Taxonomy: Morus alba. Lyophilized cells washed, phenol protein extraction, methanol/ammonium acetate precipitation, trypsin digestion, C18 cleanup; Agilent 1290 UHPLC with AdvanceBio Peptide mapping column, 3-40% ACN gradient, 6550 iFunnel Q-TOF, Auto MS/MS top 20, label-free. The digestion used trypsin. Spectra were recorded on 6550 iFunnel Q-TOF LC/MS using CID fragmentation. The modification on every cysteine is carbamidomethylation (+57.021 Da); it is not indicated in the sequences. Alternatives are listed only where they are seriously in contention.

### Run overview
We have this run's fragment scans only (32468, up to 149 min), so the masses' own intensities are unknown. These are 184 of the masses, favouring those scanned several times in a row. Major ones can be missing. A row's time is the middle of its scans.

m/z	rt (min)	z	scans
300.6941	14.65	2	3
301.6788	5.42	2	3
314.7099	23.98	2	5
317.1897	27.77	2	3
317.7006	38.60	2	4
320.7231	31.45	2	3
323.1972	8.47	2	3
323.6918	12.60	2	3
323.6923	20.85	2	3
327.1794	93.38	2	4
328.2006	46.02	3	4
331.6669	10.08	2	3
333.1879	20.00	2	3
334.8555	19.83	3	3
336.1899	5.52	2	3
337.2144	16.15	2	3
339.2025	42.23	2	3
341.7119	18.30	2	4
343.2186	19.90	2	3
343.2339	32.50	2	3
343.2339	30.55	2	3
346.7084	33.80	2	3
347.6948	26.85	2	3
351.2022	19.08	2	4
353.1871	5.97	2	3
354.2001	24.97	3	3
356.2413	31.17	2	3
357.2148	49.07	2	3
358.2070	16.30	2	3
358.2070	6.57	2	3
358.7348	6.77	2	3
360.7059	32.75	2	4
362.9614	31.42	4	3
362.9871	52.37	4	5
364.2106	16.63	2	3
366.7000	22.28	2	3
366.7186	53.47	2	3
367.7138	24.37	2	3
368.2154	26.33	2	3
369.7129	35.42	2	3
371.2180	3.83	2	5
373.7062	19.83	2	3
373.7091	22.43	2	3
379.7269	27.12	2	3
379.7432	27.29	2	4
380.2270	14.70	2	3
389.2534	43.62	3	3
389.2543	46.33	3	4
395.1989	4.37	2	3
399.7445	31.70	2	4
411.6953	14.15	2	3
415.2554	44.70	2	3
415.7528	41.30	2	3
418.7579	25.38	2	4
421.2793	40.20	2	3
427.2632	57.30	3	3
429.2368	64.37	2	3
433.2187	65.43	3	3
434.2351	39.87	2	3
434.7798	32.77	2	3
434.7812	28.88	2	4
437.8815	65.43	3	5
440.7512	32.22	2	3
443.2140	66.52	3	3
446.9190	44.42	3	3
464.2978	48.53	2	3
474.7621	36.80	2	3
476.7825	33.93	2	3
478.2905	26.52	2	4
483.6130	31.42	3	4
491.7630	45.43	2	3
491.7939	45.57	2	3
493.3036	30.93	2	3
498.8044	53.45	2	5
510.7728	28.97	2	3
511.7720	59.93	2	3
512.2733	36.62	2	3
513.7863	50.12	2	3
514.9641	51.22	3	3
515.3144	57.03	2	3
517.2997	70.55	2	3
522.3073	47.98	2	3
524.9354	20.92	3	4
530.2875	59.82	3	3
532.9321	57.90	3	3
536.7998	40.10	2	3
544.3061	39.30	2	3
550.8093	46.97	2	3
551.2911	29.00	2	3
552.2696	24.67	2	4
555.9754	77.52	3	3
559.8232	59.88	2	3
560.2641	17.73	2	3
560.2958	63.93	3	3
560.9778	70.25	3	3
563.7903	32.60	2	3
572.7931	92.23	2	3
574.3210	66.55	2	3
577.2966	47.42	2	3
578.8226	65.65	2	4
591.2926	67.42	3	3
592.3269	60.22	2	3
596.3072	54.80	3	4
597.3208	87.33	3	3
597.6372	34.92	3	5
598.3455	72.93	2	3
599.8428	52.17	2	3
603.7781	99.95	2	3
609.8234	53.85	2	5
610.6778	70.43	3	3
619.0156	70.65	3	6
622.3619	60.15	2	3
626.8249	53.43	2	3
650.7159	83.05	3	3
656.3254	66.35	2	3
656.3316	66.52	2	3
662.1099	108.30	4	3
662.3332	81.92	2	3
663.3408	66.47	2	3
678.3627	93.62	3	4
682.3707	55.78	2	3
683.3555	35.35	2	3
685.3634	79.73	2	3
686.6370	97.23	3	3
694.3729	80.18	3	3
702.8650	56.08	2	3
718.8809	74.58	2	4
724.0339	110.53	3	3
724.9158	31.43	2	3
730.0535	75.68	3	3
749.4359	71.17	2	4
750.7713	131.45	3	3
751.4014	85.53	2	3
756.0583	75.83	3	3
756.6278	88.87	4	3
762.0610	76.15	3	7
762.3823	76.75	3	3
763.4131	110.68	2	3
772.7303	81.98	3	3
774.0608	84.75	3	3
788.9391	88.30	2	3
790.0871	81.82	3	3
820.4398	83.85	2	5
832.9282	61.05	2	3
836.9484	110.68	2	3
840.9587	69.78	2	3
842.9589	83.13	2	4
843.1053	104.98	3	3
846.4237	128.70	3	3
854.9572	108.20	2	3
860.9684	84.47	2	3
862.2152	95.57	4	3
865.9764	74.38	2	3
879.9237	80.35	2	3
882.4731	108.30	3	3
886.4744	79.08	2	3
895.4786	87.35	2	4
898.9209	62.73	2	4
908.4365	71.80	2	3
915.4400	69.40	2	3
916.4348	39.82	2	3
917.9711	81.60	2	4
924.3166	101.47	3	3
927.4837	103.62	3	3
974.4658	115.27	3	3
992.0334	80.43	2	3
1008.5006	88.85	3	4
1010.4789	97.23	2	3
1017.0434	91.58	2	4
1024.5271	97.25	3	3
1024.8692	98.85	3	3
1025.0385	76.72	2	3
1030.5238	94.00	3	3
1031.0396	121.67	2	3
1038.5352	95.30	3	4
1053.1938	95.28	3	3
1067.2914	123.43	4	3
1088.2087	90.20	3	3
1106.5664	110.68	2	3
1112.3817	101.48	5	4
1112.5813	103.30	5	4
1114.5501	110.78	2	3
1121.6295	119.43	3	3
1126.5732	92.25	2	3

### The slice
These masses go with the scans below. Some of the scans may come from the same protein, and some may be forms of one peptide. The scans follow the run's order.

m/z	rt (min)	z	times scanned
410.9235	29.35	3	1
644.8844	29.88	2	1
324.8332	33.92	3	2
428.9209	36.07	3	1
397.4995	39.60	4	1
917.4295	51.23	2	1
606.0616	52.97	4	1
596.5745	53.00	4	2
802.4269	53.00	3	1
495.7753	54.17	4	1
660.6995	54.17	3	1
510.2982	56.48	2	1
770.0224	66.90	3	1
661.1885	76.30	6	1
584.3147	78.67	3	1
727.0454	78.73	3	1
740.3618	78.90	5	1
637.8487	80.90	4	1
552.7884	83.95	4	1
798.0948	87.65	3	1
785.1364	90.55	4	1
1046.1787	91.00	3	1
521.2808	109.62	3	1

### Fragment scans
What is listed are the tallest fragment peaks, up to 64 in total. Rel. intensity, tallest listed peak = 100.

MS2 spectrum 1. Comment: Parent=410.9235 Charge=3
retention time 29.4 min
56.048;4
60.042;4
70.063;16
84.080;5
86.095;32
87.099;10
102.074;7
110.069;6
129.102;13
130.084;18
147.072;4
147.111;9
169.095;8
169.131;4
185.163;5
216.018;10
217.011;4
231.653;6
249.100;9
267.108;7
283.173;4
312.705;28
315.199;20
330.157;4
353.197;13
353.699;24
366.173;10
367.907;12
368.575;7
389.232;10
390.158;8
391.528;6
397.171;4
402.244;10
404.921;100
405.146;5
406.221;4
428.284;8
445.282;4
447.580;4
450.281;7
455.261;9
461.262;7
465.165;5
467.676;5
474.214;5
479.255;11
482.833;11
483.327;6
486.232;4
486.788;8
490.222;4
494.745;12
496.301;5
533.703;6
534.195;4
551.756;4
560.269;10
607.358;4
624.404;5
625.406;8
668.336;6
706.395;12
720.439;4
Candidate sequences:
  EHVIKPVIPAK | near certain
Source protein: a variant or close relative of S-adenosylmethionine synthase (L484_025140, W9RAW2, Morus notabilis)
Fragment matches: imm P at 70.063; imm K-NH3 at 84.080; imm L/I at 86.095; imm H at 110.069; y1-H2O at 129.102; y1-NH3 at 130.084; y1 at 147.111; internal-PA at 169.095; b2-H2O at 249.100; b2 at 267.108; y6(2+) at 312.705; y3 at 315.199; b3 at 366.173; y10(3+) at 367.907; b7(2+) at 402.244; parent-H2O(3+) at 404.921; y4 at 428.284; b4 at 479.255; y9(2+) at 482.833; b5 at 607.358; y6 at 624.404

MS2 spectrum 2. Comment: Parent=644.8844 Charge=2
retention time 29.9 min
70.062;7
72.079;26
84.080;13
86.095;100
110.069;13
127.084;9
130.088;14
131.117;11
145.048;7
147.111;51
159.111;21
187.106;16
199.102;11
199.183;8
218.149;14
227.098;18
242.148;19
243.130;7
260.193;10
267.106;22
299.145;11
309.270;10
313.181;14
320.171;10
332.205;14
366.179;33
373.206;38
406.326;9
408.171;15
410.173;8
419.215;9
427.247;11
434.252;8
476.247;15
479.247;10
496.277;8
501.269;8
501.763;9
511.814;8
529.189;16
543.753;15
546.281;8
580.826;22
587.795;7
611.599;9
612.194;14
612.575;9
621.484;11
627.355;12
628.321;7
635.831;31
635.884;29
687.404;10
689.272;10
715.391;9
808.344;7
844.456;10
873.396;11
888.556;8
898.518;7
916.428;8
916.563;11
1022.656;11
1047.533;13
Candidate sequences:
  EHVIKPVIPEK | likely
  HEVIKPVIPEK | long shot
Source protein: S-adenosylmethionine synthase (L484_025140, W9RAW2, Morus notabilis), if the peptide is right
Fragment matches, assuming the first: imm V at 72.079; imm K-NH3 at 84.080; imm L/I at 86.095; imm H at 110.069; y1-NH3 at 130.088; y1 at 147.111; b2 at 267.106; b3 at 366.179; y3 at 373.206; parent-H2O(2+) at 635.884; a8 at 888.556; b8 at 916.563; y9 at 1022.656

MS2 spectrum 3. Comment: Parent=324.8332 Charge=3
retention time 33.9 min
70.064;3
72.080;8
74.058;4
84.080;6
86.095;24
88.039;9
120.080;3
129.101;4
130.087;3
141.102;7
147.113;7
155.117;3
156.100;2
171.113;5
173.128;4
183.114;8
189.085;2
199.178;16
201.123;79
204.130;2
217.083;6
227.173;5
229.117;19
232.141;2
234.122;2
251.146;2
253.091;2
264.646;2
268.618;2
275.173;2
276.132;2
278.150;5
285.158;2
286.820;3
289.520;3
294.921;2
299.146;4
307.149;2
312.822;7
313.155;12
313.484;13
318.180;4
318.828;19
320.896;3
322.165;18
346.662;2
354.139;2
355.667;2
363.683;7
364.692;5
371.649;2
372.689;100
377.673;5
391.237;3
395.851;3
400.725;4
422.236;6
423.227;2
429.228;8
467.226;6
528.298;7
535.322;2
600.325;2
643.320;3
Candidate sequences:
  DLTDHLMK | near certain
Source protein: a variant or close relative of Actin-7 (L484_007901, W9REV6, Morus notabilis)
Fragment matches: imm K-NH3 at 84.080; imm L/I at 86.095; a1 at 88.039; y1-H2O at 129.101; y1-NH3 at 130.087; y1 at 147.113; internal-TD-CO at 189.085; a2 at 201.123; internal-TD at 217.083; b2 at 229.117; internal-DH at 253.091; y2 at 278.150; y5-H2O(2+) at 313.155; parent-H2O(3+) at 318.828; y5(2+) at 322.165; internal-TDH at 354.139; y6-H2O(2+) at 363.683; y6(2+) at 372.689; y3 at 391.237; y7(2+) at 429.228; internal-LTDH at 467.226; y4 at 528.298; y5 at 643.320

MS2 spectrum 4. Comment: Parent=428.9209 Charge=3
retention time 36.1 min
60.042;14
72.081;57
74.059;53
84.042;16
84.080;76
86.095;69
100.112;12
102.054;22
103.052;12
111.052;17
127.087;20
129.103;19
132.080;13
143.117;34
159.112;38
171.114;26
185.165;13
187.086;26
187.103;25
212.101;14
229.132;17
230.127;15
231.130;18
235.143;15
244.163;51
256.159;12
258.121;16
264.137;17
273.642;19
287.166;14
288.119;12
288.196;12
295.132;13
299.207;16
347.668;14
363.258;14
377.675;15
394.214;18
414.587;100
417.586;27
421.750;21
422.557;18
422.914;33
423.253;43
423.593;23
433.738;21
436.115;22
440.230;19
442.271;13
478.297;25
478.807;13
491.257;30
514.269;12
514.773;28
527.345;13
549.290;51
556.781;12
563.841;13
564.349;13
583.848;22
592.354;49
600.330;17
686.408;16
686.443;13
Candidate sequences: no confident match

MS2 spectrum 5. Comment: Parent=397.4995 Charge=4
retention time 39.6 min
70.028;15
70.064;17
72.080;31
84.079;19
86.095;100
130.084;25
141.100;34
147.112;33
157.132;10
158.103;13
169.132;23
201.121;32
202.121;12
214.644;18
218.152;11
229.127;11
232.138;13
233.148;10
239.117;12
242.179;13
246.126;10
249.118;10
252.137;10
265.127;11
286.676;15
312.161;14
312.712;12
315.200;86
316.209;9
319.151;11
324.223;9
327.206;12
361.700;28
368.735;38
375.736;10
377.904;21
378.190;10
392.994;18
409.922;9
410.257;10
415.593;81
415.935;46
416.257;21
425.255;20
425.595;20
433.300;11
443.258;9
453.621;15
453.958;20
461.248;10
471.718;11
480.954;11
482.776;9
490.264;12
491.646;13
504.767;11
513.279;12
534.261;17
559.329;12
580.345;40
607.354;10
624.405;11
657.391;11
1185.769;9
Relative to scan 1, this peptide measures about 356.22 Da heavier. The peaks in common include scan 1's y1, y3, y6 and y6(2+). Shifted by that mass, divided by the ion's charge: that scan's b7(2+) to 580.345 (b10(2+) here).
Candidate sequences:
  DLKEHVIKPVIPAK | very likely
Source protein: a variant or close relative of S-adenosylmethionine synthase (L484_025140, W9RAW2, Morus notabilis)
Fragment matches: imm P at 70.064; imm V at 72.080; imm L/I at 86.095; y1 at 147.112; y3(2+) at 158.103; a2 at 201.121; y4(2+) at 214.644; y2 at 218.152; b5(2+) at 312.161; y6(2+) at 312.712; y3 at 315.200; b6(2+) at 361.700; y13(4+) at 368.735; parent-H2O(4+) at 392.994; y8(2+) at 433.300; y12(3+) at 453.621; y12(3+)+i at 453.958; b13(3+) at 480.954; b10(2+) at 580.345; y6 at 624.405

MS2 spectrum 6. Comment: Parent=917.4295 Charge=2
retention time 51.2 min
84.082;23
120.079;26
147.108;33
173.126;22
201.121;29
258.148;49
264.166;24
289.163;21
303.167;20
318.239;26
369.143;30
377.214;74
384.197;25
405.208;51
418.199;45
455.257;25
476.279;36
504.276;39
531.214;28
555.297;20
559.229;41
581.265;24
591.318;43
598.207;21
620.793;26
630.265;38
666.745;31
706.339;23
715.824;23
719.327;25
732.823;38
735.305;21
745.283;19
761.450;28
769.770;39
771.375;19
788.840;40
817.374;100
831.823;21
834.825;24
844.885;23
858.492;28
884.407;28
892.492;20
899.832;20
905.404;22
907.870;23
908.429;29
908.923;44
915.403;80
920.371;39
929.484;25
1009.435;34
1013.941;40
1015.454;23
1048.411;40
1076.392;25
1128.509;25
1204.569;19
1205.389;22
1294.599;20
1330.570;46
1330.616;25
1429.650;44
Candidate sequences:
  SIGFVSDNVGLDADHCK | near certain
Source protein: S-adenosylmethionine synthase (L484_025140, W9RAW2, Morus notabilis)
Fragment matches: imm K-NH3 at 84.082; imm F at 120.079; a2 at 173.126; b2 at 201.121; b3 at 258.148; b4 at 405.208; b5 at 504.276; y4 at 559.229; b6 at 591.318; y5 at 630.265; b7 at 706.339; y6 at 745.283; y15(2+) at 817.374; parent-H2O(2+) at 908.429; parent-NH3(2+) at 908.923; y8 at 915.403; y10 at 1128.509; b12 at 1204.569; y12 at 1330.570; y13 at 1429.650

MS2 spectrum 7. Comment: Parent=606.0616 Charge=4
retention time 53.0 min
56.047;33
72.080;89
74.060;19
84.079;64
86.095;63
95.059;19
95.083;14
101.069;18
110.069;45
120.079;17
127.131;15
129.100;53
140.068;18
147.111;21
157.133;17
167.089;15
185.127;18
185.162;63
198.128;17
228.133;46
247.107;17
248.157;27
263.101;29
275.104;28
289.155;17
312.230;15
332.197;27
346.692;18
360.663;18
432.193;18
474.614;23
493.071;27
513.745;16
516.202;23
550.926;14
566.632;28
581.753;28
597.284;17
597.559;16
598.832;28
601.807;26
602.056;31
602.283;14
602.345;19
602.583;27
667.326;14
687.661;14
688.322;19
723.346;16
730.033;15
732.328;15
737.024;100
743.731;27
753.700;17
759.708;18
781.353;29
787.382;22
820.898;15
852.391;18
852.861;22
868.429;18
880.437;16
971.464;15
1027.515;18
Candidate sequences: no peptide assigned

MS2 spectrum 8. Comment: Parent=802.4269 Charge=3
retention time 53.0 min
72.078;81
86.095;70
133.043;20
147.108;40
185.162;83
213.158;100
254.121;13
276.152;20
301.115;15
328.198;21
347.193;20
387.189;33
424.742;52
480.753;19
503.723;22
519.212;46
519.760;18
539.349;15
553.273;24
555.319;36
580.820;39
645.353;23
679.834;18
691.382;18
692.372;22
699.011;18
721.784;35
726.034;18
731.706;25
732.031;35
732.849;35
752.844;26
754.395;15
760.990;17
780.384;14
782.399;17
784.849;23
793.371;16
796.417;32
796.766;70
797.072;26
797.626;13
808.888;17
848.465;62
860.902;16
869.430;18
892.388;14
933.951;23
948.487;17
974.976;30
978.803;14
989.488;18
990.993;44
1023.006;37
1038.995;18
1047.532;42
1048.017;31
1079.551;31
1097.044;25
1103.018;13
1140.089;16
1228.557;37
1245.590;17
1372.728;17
Candidate sequences:
  VLVNIEQQSPDIAQGVHGHLTK plus a sodium ion in place of a proton (+21.982 Da), site not determined | toss-up
Source protein: S-adenosylmethionine synthase (L484_025140, W9RAW2, Morus notabilis), if the peptide is right
Fragment matches: imm V at 72.078; imm L/I at 86.095; a2 at 185.162; b2 at 213.158; y8(2+) at 424.742; b5 at 539.349; y5 at 555.319; y11(2+) at 580.820; y6 at 692.372; parent-H2O(3+) at 796.417; y8 at 848.465; y17(2+) at 933.951; b19(2+) at 1023.006; y19-NH3(2+) at 1038.995; y19(2+) at 1047.532; b20(2+) at 1079.551; y20(2+) at 1097.044; b11-NH3 at 1228.557; b11 at 1245.590; y13 at 1372.728

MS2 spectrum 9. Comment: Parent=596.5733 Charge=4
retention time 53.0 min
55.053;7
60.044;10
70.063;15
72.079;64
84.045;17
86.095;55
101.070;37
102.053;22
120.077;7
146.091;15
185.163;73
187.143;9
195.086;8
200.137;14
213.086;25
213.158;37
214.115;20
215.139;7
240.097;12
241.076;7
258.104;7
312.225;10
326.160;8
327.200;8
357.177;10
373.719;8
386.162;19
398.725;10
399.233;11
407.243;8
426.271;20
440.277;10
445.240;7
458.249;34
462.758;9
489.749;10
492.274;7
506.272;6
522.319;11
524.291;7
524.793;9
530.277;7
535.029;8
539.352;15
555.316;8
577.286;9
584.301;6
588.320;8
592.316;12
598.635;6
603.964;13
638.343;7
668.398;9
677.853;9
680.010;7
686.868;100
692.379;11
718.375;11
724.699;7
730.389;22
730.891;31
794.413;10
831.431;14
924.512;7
Candidate sequences:
  VLVNIEQQSPDIAQGVHGHLTK | near certain
Source protein: S-adenosylmethionine synthase (L484_025140, W9RAW2, Morus notabilis)
Fragment matches: imm S at 60.044; imm P at 70.063; imm V at 72.079; imm E-H2O at 84.045; imm L/I at 86.095; imm Q at 101.070; imm E at 102.053; a2 at 185.163; internal-LT-CO at 187.143; internal-HG at 195.086; internal-PD at 213.086; b2 at 213.158; internal-LT at 215.139; b3 at 312.225; internal-LVN at 327.200; internal-NIE at 357.177; b4 at 426.271; y13(3+) at 458.249; b5-NH3 at 522.319; y10(2+) at 524.291; y10(2+)+i at 524.793; b5 at 539.352; y5 at 555.316; parent-NH3(4+) at 592.316; y12(2+) at 638.343; b6 at 668.398; y13-H2O(2+) at 677.853; y13(2+) at 686.868; y6 at 692.379; y14(2+) at 730.389; y14(2+)+i at 730.891; y15(2+) at 794.413; y8-NH3 at 831.431; b8 at 924.512

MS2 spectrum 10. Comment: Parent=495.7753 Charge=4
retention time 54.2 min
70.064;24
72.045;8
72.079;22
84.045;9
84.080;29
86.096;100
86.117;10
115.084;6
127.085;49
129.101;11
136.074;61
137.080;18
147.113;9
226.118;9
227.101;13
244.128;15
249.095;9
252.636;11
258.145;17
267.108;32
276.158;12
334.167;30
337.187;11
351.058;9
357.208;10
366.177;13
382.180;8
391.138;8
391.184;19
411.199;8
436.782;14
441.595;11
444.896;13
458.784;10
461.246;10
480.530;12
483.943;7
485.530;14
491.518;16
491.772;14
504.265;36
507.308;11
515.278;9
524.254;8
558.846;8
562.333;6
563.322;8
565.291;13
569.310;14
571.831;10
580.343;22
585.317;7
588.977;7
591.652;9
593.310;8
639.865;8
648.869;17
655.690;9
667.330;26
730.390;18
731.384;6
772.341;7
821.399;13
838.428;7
Candidate sequences:
  EHVIKPVIPEK(carb)YLDEK | very likely
Source protein: S-adenosylmethionine synthase (L484_025140, W9RAW2, Morus notabilis)
Fragment matches: imm P at 70.064; imm V at 72.079; imm E-H2O at 84.045; imm K-NH3 at 84.080; imm L/I at 86.096; y1-H2O at 129.101; imm Y at 136.074; imm Y+i at 137.080; y1 at 147.113; internal-PE at 227.101; b2-H2O at 249.095; y4(2+) at 252.636; y2-H2O at 258.145; b2 at 267.108; y2 at 276.158; y5(2+) at 334.167; b3 at 366.177; y3 at 391.184; y6-NH3(2+) at 411.199; b8(2+) at 458.784; b4-H2O at 461.246; parent-NH3(4+) at 491.518; parent-NH3(4+)+i at 491.772; y4 at 504.265; b9(2+) at 507.308; y8-NH3(2+) at 524.254; b10-NH3(2+) at 563.322; b10(2+) at 571.831; b11-NH3(2+) at 648.869; y5 at 667.330; b12-NH3(2+) at 730.390; y6-NH3 at 821.399; y6 at 838.428

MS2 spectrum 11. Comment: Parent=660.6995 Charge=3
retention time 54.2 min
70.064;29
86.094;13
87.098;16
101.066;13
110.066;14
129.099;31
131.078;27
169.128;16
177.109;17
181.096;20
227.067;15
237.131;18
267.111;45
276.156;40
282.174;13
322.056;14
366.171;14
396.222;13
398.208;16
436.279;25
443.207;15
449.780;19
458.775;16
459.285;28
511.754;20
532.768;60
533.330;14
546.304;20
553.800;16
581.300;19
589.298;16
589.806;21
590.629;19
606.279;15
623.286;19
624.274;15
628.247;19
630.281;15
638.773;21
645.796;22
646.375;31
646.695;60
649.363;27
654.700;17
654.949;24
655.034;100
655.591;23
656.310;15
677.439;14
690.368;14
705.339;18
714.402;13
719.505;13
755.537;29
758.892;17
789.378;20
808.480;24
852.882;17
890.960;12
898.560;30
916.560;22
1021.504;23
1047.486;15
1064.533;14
The same neutral mass and time as scan 10, whose b2, b3, b8(2+) and y2 are here too. So it is probably the same peptide, although on its own this scan gives no match.
Candidate sequences: not identified

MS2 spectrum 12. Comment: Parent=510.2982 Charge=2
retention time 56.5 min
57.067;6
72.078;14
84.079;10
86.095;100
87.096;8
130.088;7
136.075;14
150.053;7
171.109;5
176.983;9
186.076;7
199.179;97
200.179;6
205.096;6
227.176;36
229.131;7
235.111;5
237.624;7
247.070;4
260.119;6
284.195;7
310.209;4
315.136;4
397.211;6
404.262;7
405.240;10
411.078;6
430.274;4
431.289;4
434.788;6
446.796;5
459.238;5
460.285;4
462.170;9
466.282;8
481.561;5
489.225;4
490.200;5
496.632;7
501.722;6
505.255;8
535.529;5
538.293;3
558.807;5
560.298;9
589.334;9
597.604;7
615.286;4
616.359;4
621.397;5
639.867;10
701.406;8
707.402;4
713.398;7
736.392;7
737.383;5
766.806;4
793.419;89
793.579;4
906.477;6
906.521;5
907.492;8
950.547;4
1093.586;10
Candidate sequences:
  IIGFETAIR | near certain
Source protein: Pre-mRNA-processing factor 39 (L484_015868, W9QWZ5, Morus notabilis)
Fragment matches: imm L/I at 86.095; a2 at 199.179; internal-GF at 205.096; b2 at 227.176; b3 at 284.195; y7(2+) at 397.211; y4 at 460.285; b5 at 560.298; y5 at 589.334; y6 at 736.392; y7 at 793.419; y8 at 906.521

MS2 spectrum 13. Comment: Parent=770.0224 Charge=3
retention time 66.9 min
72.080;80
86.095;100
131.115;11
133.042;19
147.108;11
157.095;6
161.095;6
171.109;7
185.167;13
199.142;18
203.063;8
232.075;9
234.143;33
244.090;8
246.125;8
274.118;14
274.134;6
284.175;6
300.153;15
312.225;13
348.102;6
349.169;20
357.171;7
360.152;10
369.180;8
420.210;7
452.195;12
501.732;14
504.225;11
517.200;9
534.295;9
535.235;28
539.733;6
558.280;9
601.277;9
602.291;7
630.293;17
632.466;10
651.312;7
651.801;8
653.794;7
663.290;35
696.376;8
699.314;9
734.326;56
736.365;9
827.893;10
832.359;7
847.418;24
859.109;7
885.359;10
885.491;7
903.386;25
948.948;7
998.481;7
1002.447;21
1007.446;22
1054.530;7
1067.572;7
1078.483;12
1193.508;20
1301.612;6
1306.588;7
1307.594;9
Candidate sequences:
  LCDQISDAVLDACLAQDADSK | near certain
Source protein: S-adenosylmethionine synthase (L484_025140, W9RAW2, Morus notabilis)
Fragment matches: imm V at 72.080; imm L/I at 86.095; imm C(cam) at 133.042; internal-SD at 203.063; internal-AC at 232.075; y2 at 234.143; internal-DQ at 244.090; a2 at 246.125; b2 at 274.118; internal-LDA at 300.153; y3 at 349.169; y4 at 420.210; y9(2+) at 504.225; b4 at 517.200; y5 at 535.235; a5 at 602.291; b5 at 630.293; y12(2+) at 653.794; y6 at 663.290; b6-H2O at 699.314; y7 at 734.326; b7 at 832.359; y8 at 847.418; b8 at 903.386; b9 at 1002.447; y9 at 1007.446; y10 at 1078.483; y11 at 1193.508; b12 at 1301.612; y12 at 1306.588; y12+i at 1307.594

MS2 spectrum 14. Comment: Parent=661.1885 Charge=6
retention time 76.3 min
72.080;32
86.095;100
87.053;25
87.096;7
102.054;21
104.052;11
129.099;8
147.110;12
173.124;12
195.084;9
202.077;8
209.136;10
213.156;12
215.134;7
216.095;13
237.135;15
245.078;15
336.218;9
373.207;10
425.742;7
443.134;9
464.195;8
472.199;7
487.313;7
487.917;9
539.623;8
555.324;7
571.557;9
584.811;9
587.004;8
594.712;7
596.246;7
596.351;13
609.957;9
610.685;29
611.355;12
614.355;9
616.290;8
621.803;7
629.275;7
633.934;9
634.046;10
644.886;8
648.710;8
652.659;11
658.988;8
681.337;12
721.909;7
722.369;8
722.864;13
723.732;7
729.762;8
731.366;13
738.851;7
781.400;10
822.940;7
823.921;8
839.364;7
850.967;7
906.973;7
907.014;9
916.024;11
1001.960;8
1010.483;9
Candidate sequences: unidentified

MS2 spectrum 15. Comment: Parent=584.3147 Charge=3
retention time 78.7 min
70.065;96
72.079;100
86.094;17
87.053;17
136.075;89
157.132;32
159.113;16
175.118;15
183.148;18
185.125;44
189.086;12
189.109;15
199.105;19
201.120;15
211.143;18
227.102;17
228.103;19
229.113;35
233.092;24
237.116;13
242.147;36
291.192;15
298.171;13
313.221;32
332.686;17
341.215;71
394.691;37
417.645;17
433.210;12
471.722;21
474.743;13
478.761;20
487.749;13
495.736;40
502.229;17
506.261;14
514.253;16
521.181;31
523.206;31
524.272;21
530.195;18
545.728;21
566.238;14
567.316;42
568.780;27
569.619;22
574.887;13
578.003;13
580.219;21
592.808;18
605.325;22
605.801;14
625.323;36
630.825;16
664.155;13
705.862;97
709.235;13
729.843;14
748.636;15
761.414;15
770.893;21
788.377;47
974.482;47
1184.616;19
Candidate sequences:
  AIGVPEPLSVYVDTYK | very likely
Source protein: a variant or close relative of S-adenosylmethionine synthase (L484_025140, W9RAW2, Morus notabilis)
Fragment matches: imm P at 70.065; imm V at 72.079; imm L/I at 86.094; imm Y at 136.075; a2 at 157.132; internal-PL-CO at 183.148; b2 at 185.125; internal-PE-CO at 199.105; internal-LS at 201.120; internal-PL at 211.143; internal-PE at 227.102; b3 at 242.147; a4 at 313.221; b4 at 341.215; y6(2+) at 394.691; y8(2+) at 487.749; internal-PEPLS at 524.272; b6 at 567.316; y10(2+) at 592.808; y5 at 625.323; y12(2+) at 705.862; y6 at 788.377; y8 at 974.482; y10 at 1184.616

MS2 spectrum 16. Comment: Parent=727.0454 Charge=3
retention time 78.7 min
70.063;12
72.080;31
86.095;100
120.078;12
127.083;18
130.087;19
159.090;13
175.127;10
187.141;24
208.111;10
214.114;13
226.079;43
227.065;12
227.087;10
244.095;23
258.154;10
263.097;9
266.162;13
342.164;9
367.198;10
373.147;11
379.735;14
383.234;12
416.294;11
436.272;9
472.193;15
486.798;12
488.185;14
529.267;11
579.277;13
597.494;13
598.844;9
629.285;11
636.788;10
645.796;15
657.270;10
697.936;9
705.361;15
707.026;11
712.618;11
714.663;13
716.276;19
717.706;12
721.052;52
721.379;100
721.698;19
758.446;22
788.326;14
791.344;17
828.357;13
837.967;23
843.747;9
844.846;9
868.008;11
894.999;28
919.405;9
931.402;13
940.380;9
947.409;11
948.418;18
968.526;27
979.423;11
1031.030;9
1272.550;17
Candidate sequences:
  ENFDFRPGMITINLDLKR | very likely
Source protein: a variant or close relative of S-adenosylmethionine synthase (L484_025140, W9RAW2, Morus notabilis)
Fragment matches: imm P at 70.063; imm L/I at 86.095; b2-H2O at 226.079; b2-NH3 at 227.065; b2 at 244.095; y4(2+) at 266.162; b3-H2O at 373.147; y6(2+) at 379.735; y3 at 416.294; y7(2+) at 436.272; y8(2+) at 486.798; b4-H2O at 488.185; b11-H2O(2+) at 645.796; parent-H2O(3+) at 721.052; parent-NH3(3+) at 721.379; y6 at 758.446; b6-H2O at 791.344; y15(2+) at 894.999; y16(2+) at 968.526

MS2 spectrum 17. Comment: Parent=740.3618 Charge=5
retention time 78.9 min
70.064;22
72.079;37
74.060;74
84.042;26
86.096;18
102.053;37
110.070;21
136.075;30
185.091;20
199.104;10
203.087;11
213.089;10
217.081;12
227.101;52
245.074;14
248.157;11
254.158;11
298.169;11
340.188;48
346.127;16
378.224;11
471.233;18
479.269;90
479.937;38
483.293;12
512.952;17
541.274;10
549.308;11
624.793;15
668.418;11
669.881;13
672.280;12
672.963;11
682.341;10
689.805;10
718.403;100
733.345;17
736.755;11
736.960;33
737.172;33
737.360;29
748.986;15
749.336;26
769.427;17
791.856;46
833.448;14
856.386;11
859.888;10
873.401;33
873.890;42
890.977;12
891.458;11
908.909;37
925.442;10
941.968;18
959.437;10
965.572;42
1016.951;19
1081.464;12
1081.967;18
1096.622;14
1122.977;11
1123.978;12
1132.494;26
Candidate sequences:
  RPEEIGAGDQGHMFGYATDETPELMPLSHVLATK | near certain
Source protein: S-adenosylmethionine synthase (L484_025140, W9RAW2, Morus notabilis)
Fragment matches: imm P at 70.064; imm V at 72.079; y1(2+) at 74.060; imm L/I at 86.096; imm H at 110.070; imm Y at 136.075; internal-TD at 217.081; internal-PE at 227.101; y2 at 248.157; b2 at 254.158; internal-PEL at 340.188; internal-TDE at 346.127; y7(2+) at 378.224; y13(3+) at 479.269; y9(2+) at 483.293; y14(3+) at 512.952; y6 at 668.418; y12(2+) at 669.881; b6 at 682.341; b13(2+) at 689.805; y13(2+) at 718.403; parent-H2O(5+) at 736.755; parent-NH3(5+) at 736.960; b15(2+) at 791.856; y15(2+) at 833.448; b16(2+) at 873.401; y16(2+) at 890.977; b17(2+) at 908.909; b9 at 925.442; b18(2+) at 959.437; y9 at 965.572; b19(2+) at 1016.951; b20(2+) at 1081.464; b20(2+)+i at 1081.967; y10 at 1096.622; b21-H2O(2+) at 1122.977

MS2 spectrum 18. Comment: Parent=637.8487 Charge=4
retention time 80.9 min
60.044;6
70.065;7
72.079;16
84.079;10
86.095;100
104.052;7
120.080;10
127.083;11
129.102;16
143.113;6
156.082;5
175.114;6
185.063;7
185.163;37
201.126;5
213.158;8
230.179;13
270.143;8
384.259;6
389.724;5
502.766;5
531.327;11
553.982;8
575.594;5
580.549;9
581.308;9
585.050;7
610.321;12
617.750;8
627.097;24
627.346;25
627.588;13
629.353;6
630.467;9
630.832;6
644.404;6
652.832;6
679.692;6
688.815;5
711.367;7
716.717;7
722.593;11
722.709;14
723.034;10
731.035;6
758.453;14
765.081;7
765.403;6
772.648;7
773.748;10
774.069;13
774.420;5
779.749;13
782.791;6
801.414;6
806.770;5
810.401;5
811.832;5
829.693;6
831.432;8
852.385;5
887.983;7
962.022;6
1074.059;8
Candidate sequences:
  IVK(carb)ENFDFRPGM(ox)IAINLDLKR | long shot
  (carb)-IVKENFDFRPGM(ox)IAINLDLKR | long shot
Source protein: S-adenosylmethionine synthase (L484_025140, W9RAW2, Morus notabilis), if the peptide is right
Fragment matches, assuming the first: imm P at 70.065; imm V at 72.079; imm L/I at 86.095; imm M at 104.052; imm F at 120.080; a2 at 185.163; b2 at 213.158; b3 at 384.259; y4 at 531.327; y14(3+) at 553.982; b5-NH3 at 610.321; b5 at 627.346; y5 at 644.404; y6 at 758.453; b6 at 774.420; y15(2+) at 887.983; y18-H2O(2+) at 1074.059

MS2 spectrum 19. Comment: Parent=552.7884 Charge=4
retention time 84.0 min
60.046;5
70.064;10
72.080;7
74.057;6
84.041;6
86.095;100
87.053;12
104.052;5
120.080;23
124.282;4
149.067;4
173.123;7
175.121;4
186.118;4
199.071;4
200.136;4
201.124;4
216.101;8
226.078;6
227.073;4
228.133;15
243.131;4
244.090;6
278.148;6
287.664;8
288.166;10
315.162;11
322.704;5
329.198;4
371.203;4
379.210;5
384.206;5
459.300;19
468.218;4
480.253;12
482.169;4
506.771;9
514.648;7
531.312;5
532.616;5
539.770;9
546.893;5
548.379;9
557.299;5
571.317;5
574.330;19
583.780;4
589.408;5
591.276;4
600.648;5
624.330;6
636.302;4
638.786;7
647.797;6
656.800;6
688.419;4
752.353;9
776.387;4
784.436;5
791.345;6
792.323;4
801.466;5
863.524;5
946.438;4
Candidate sequences:
  ENFDFRPGM(ox)IAINLDLK(carb)R | long shot
Source protein: S-adenosylmethionine synthase (L484_025140, W9RAW2, Morus notabilis), if the peptide is right
Fragment matches: imm P at 70.064; imm L/I at 86.095; imm M at 104.052; imm F at 120.080; y1 at 175.121; a2 at 216.101; b2-H2O at 226.078; internal-IN at 228.133; b2 at 244.090; y4(2+) at 287.664; y8(3+) at 329.198; y3 at 459.300; y4-NH3 at 557.299; y4 at 574.330; b11-H2O(2+) at 638.786; b11(2+) at 647.797; b13-H2O(2+) at 752.353; y6-NH3 at 784.436; b6-H2O at 791.345; b6-NH3 at 792.323; y6 at 801.466

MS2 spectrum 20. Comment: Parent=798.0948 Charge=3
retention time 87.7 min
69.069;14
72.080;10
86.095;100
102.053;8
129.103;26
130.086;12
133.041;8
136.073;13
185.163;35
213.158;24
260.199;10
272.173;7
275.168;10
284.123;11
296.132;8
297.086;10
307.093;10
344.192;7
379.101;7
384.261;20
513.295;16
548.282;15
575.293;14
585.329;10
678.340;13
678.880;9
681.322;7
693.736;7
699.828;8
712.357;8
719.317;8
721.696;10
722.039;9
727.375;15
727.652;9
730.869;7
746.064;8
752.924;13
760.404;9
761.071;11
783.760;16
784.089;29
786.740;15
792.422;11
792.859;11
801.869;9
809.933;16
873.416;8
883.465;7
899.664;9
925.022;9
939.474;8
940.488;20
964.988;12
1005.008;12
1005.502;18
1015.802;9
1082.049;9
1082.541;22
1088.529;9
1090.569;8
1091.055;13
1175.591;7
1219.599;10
Candidate sequences:
  IVK(carb)ENFDFRPGM(ox)IAINLDLK | long shot
Source protein: S-adenosylmethionine synthase (L484_025140, W9RAW2, Morus notabilis), if the peptide is right
Fragment matches: imm V at 72.080; imm L/I at 86.095; imm E at 102.053; y1-H2O at 129.103; y1-NH3 at 130.086; a2 at 185.163; b2 at 213.158; y2 at 260.199; b3 at 384.261; b4 at 513.295; y5-NH3 at 585.329; y12(2+) at 678.880; y18(3+) at 727.375; parent-NH3(3+) at 792.422; y14(2+) at 809.933; y15(2+) at 883.465; y16(2+) at 940.488; y17(2+) at 1005.008; y17(2+)+i at 1005.502; y18-NH3(2+) at 1082.049; y18(2+) at 1090.569; b9-NH3 at 1175.591

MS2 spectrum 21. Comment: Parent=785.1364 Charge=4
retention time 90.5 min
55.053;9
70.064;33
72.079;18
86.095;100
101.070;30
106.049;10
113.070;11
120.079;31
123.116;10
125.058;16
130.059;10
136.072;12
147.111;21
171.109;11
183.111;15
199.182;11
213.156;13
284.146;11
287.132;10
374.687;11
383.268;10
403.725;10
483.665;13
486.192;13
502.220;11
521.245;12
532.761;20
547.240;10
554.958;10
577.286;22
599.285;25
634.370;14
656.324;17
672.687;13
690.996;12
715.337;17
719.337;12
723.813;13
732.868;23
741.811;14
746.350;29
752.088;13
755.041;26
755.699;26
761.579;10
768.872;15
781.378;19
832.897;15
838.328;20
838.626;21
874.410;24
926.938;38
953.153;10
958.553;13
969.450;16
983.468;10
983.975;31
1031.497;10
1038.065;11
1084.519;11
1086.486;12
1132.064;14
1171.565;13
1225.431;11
Candidate sequences:
  CPEVLFQPSLIGMEAAGIHETTYNSIMK isolated at M+1 | very likely
Source protein: Actin-7 (L484_007901, W9REV6, Morus notabilis)
Fragment matches: imm P at 70.064; imm V at 72.079; imm L/I at 86.095; imm Q at 101.070; imm F at 120.079; y1 at 147.111; b5 at 599.285; y13(2+) at 732.868; b6 at 746.350; y21(3+) at 755.041; y15(2+) at 832.897; b7 at 874.410; y17(2+) at 926.938; y18(2+) at 983.468; y18(2+)+i at 983.975; y19-NH3(2+) at 1031.497; y21(2+) at 1132.064; b10 at 1171.565

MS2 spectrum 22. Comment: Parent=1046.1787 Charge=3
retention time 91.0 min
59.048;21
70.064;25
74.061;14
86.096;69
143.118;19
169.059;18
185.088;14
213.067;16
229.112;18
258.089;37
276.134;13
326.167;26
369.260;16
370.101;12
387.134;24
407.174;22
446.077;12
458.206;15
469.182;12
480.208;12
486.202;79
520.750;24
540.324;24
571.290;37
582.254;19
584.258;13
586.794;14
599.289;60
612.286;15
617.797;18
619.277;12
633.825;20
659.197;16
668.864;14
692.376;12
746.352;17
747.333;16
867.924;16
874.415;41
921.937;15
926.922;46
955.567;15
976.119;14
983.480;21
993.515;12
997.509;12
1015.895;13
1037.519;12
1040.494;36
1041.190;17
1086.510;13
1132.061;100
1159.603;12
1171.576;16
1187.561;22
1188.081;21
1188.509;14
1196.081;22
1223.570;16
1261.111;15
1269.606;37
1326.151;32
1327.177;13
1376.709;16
Candidate sequences:
  CPEVLFQPSLIGMEAAGIHETTYNSIMK | very likely
Source protein: Actin-7 (L484_007901, W9REV6, Morus notabilis)
Fragment matches: imm P at 70.064; y1(2+) at 74.061; imm L/I at 86.096; b2 at 258.089; internal-FQ at 276.134; b3 at 387.134; a4 at 458.206; internal-TTYN at 480.208; b4 at 486.202; a5 at 571.290; b5 at 599.289; y10(2+) at 612.286; b6 at 746.352; b7 at 874.415; y17(2+) at 926.922; y18(2+) at 983.480; parent-NH3(3+) at 1040.494; y9 at 1086.510; y21(2+) at 1132.061; b10 at 1171.576; y22-NH3(2+) at 1187.561; y22(2+) at 1196.081; y10 at 1223.570; y23-NH3(2+) at 1261.111; y23(2+) at 1269.606; y24(2+) at 1326.151

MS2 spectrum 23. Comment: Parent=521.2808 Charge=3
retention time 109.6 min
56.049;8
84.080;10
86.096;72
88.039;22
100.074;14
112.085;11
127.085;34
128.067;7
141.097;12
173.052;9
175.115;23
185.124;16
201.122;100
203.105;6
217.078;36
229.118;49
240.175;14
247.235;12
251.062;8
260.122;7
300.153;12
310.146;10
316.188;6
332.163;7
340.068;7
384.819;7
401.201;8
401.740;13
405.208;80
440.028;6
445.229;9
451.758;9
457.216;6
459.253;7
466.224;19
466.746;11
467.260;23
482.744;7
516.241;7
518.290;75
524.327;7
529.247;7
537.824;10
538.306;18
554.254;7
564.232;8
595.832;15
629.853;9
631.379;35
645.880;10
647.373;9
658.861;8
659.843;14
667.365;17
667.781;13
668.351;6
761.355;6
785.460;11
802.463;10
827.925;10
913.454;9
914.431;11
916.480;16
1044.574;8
Candidate sequences:
  DLTDALMK(carb)ILTER | very likely
Source protein: Actin-7 (L484_007901, W9REV6, Morus notabilis)
Fragment matches: imm L/I at 86.096; a1 at 88.039; imm R-NH3 at 112.085; y1 at 175.115; a2 at 201.122; y3(2+) at 203.105; b2 at 229.118; internal-DAL at 300.153; y5(2+) at 316.188; internal-LTDA at 401.201; y6(2+) at 401.740; y3 at 405.208; b8-H2O(2+) at 457.216; b8(2+) at 466.224; y7(2+) at 467.260; y4 at 518.290; y5 at 631.379; y11-NH3(2+) at 658.861; y11(2+) at 667.365; y6-NH3 at 785.460; y6 at 802.463; b8-H2O at 913.454; b8-NH3 at 914.431; y7-NH3 at 916.480

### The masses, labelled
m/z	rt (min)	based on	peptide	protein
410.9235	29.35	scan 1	EHVIKPVIPAK	a variant or close relative of S-adenosylmethionine synthase (W9RAW2)
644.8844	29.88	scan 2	EHVIKPVIPEK (uncertain)	S-adenosylmethionine synthase (W9RAW2), if the peptide is right
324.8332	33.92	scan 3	DLTDHLMK	a variant or close relative of Actin-7 (W9REV6)
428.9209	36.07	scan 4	unknown	-
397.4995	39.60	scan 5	DLKEHVIKPVIPAK	a variant or close relative of S-adenosylmethionine synthase (W9RAW2)
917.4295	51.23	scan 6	SIGFVSDNVGLDADHCK	S-adenosylmethionine synthase (W9RAW2)
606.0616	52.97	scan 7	unknown	-
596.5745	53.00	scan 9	VLVNIEQQSPDIAQGVHGHLTK	S-adenosylmethionine synthase (W9RAW2)
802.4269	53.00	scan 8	VLVNIEQQSPDIAQGVHGHLTK with a sodium ion in place of a proton (+21.982 Da); the site is not settled (only a guess)	S-adenosylmethionine synthase (W9RAW2), if the peptide is right
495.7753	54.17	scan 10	EHVIKPVIPEK(carb)YLDEK	S-adenosylmethionine synthase (W9RAW2)
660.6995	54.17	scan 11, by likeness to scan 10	EHVIKPVIPEK(carb)YLDEK	S-adenosylmethionine synthase (W9RAW2)
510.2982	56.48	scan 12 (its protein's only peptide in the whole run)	IIGFETAIR	Pre-mRNA-processing factor 39 (W9QWZ5) (rests on one peptide)
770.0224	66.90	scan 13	LCDQISDAVLDACLAQDADSK	S-adenosylmethionine synthase (W9RAW2)
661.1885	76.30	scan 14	unknown	-
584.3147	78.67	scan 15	AIGVPEPLSVYVDTYK	a variant or close relative of S-adenosylmethionine synthase (W9RAW2)
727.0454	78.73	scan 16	ENFDFRPGMITINLDLKR	a variant or close relative of S-adenosylmethionine synthase (W9RAW2)
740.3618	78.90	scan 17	RPEEIGAGDQGHMFGYATDETPELMPLSHVLATK	S-adenosylmethionine synthase (W9RAW2)
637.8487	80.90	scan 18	IVK(carb)ENFDFRPGM(ox)IAINLDLKR (only a guess)	S-adenosylmethionine synthase (W9RAW2), if the peptide is right
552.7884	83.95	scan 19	ENFDFRPGM(ox)IAINLDLK(carb)R (only a guess)	S-adenosylmethionine synthase (W9RAW2), if the peptide is right
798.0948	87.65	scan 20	IVK(carb)ENFDFRPGM(ox)IAINLDLK (only a guess)	S-adenosylmethionine synthase (W9RAW2), if the peptide is right
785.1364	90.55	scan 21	CPEVLFQPSLIGMEAAGIHETTYNSIMK isolated at M+1	Actin-7 (W9REV6)
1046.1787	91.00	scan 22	CPEVLFQPSLIGMEAAGIHETTYNSIMK	Actin-7 (W9REV6)
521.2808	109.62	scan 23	DLTDALMK(carb)ILTER	Actin-7 (W9REV6)

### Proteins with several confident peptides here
- Scans 1, 5, 6, 9, 10, 13, 15, 16 and 17: 9 peptides of S-adenosylmethionine synthase (L484_025140, W9RAW2, Morus notabilis) or of its close relatives. Scans 2, 8, 18, 19 and 20 may belong here too.
- Scans 3, 21, 22 and 23: 3 peptides of Actin-7 (L484_007901, W9REV6, Morus notabilis) or of its close relatives.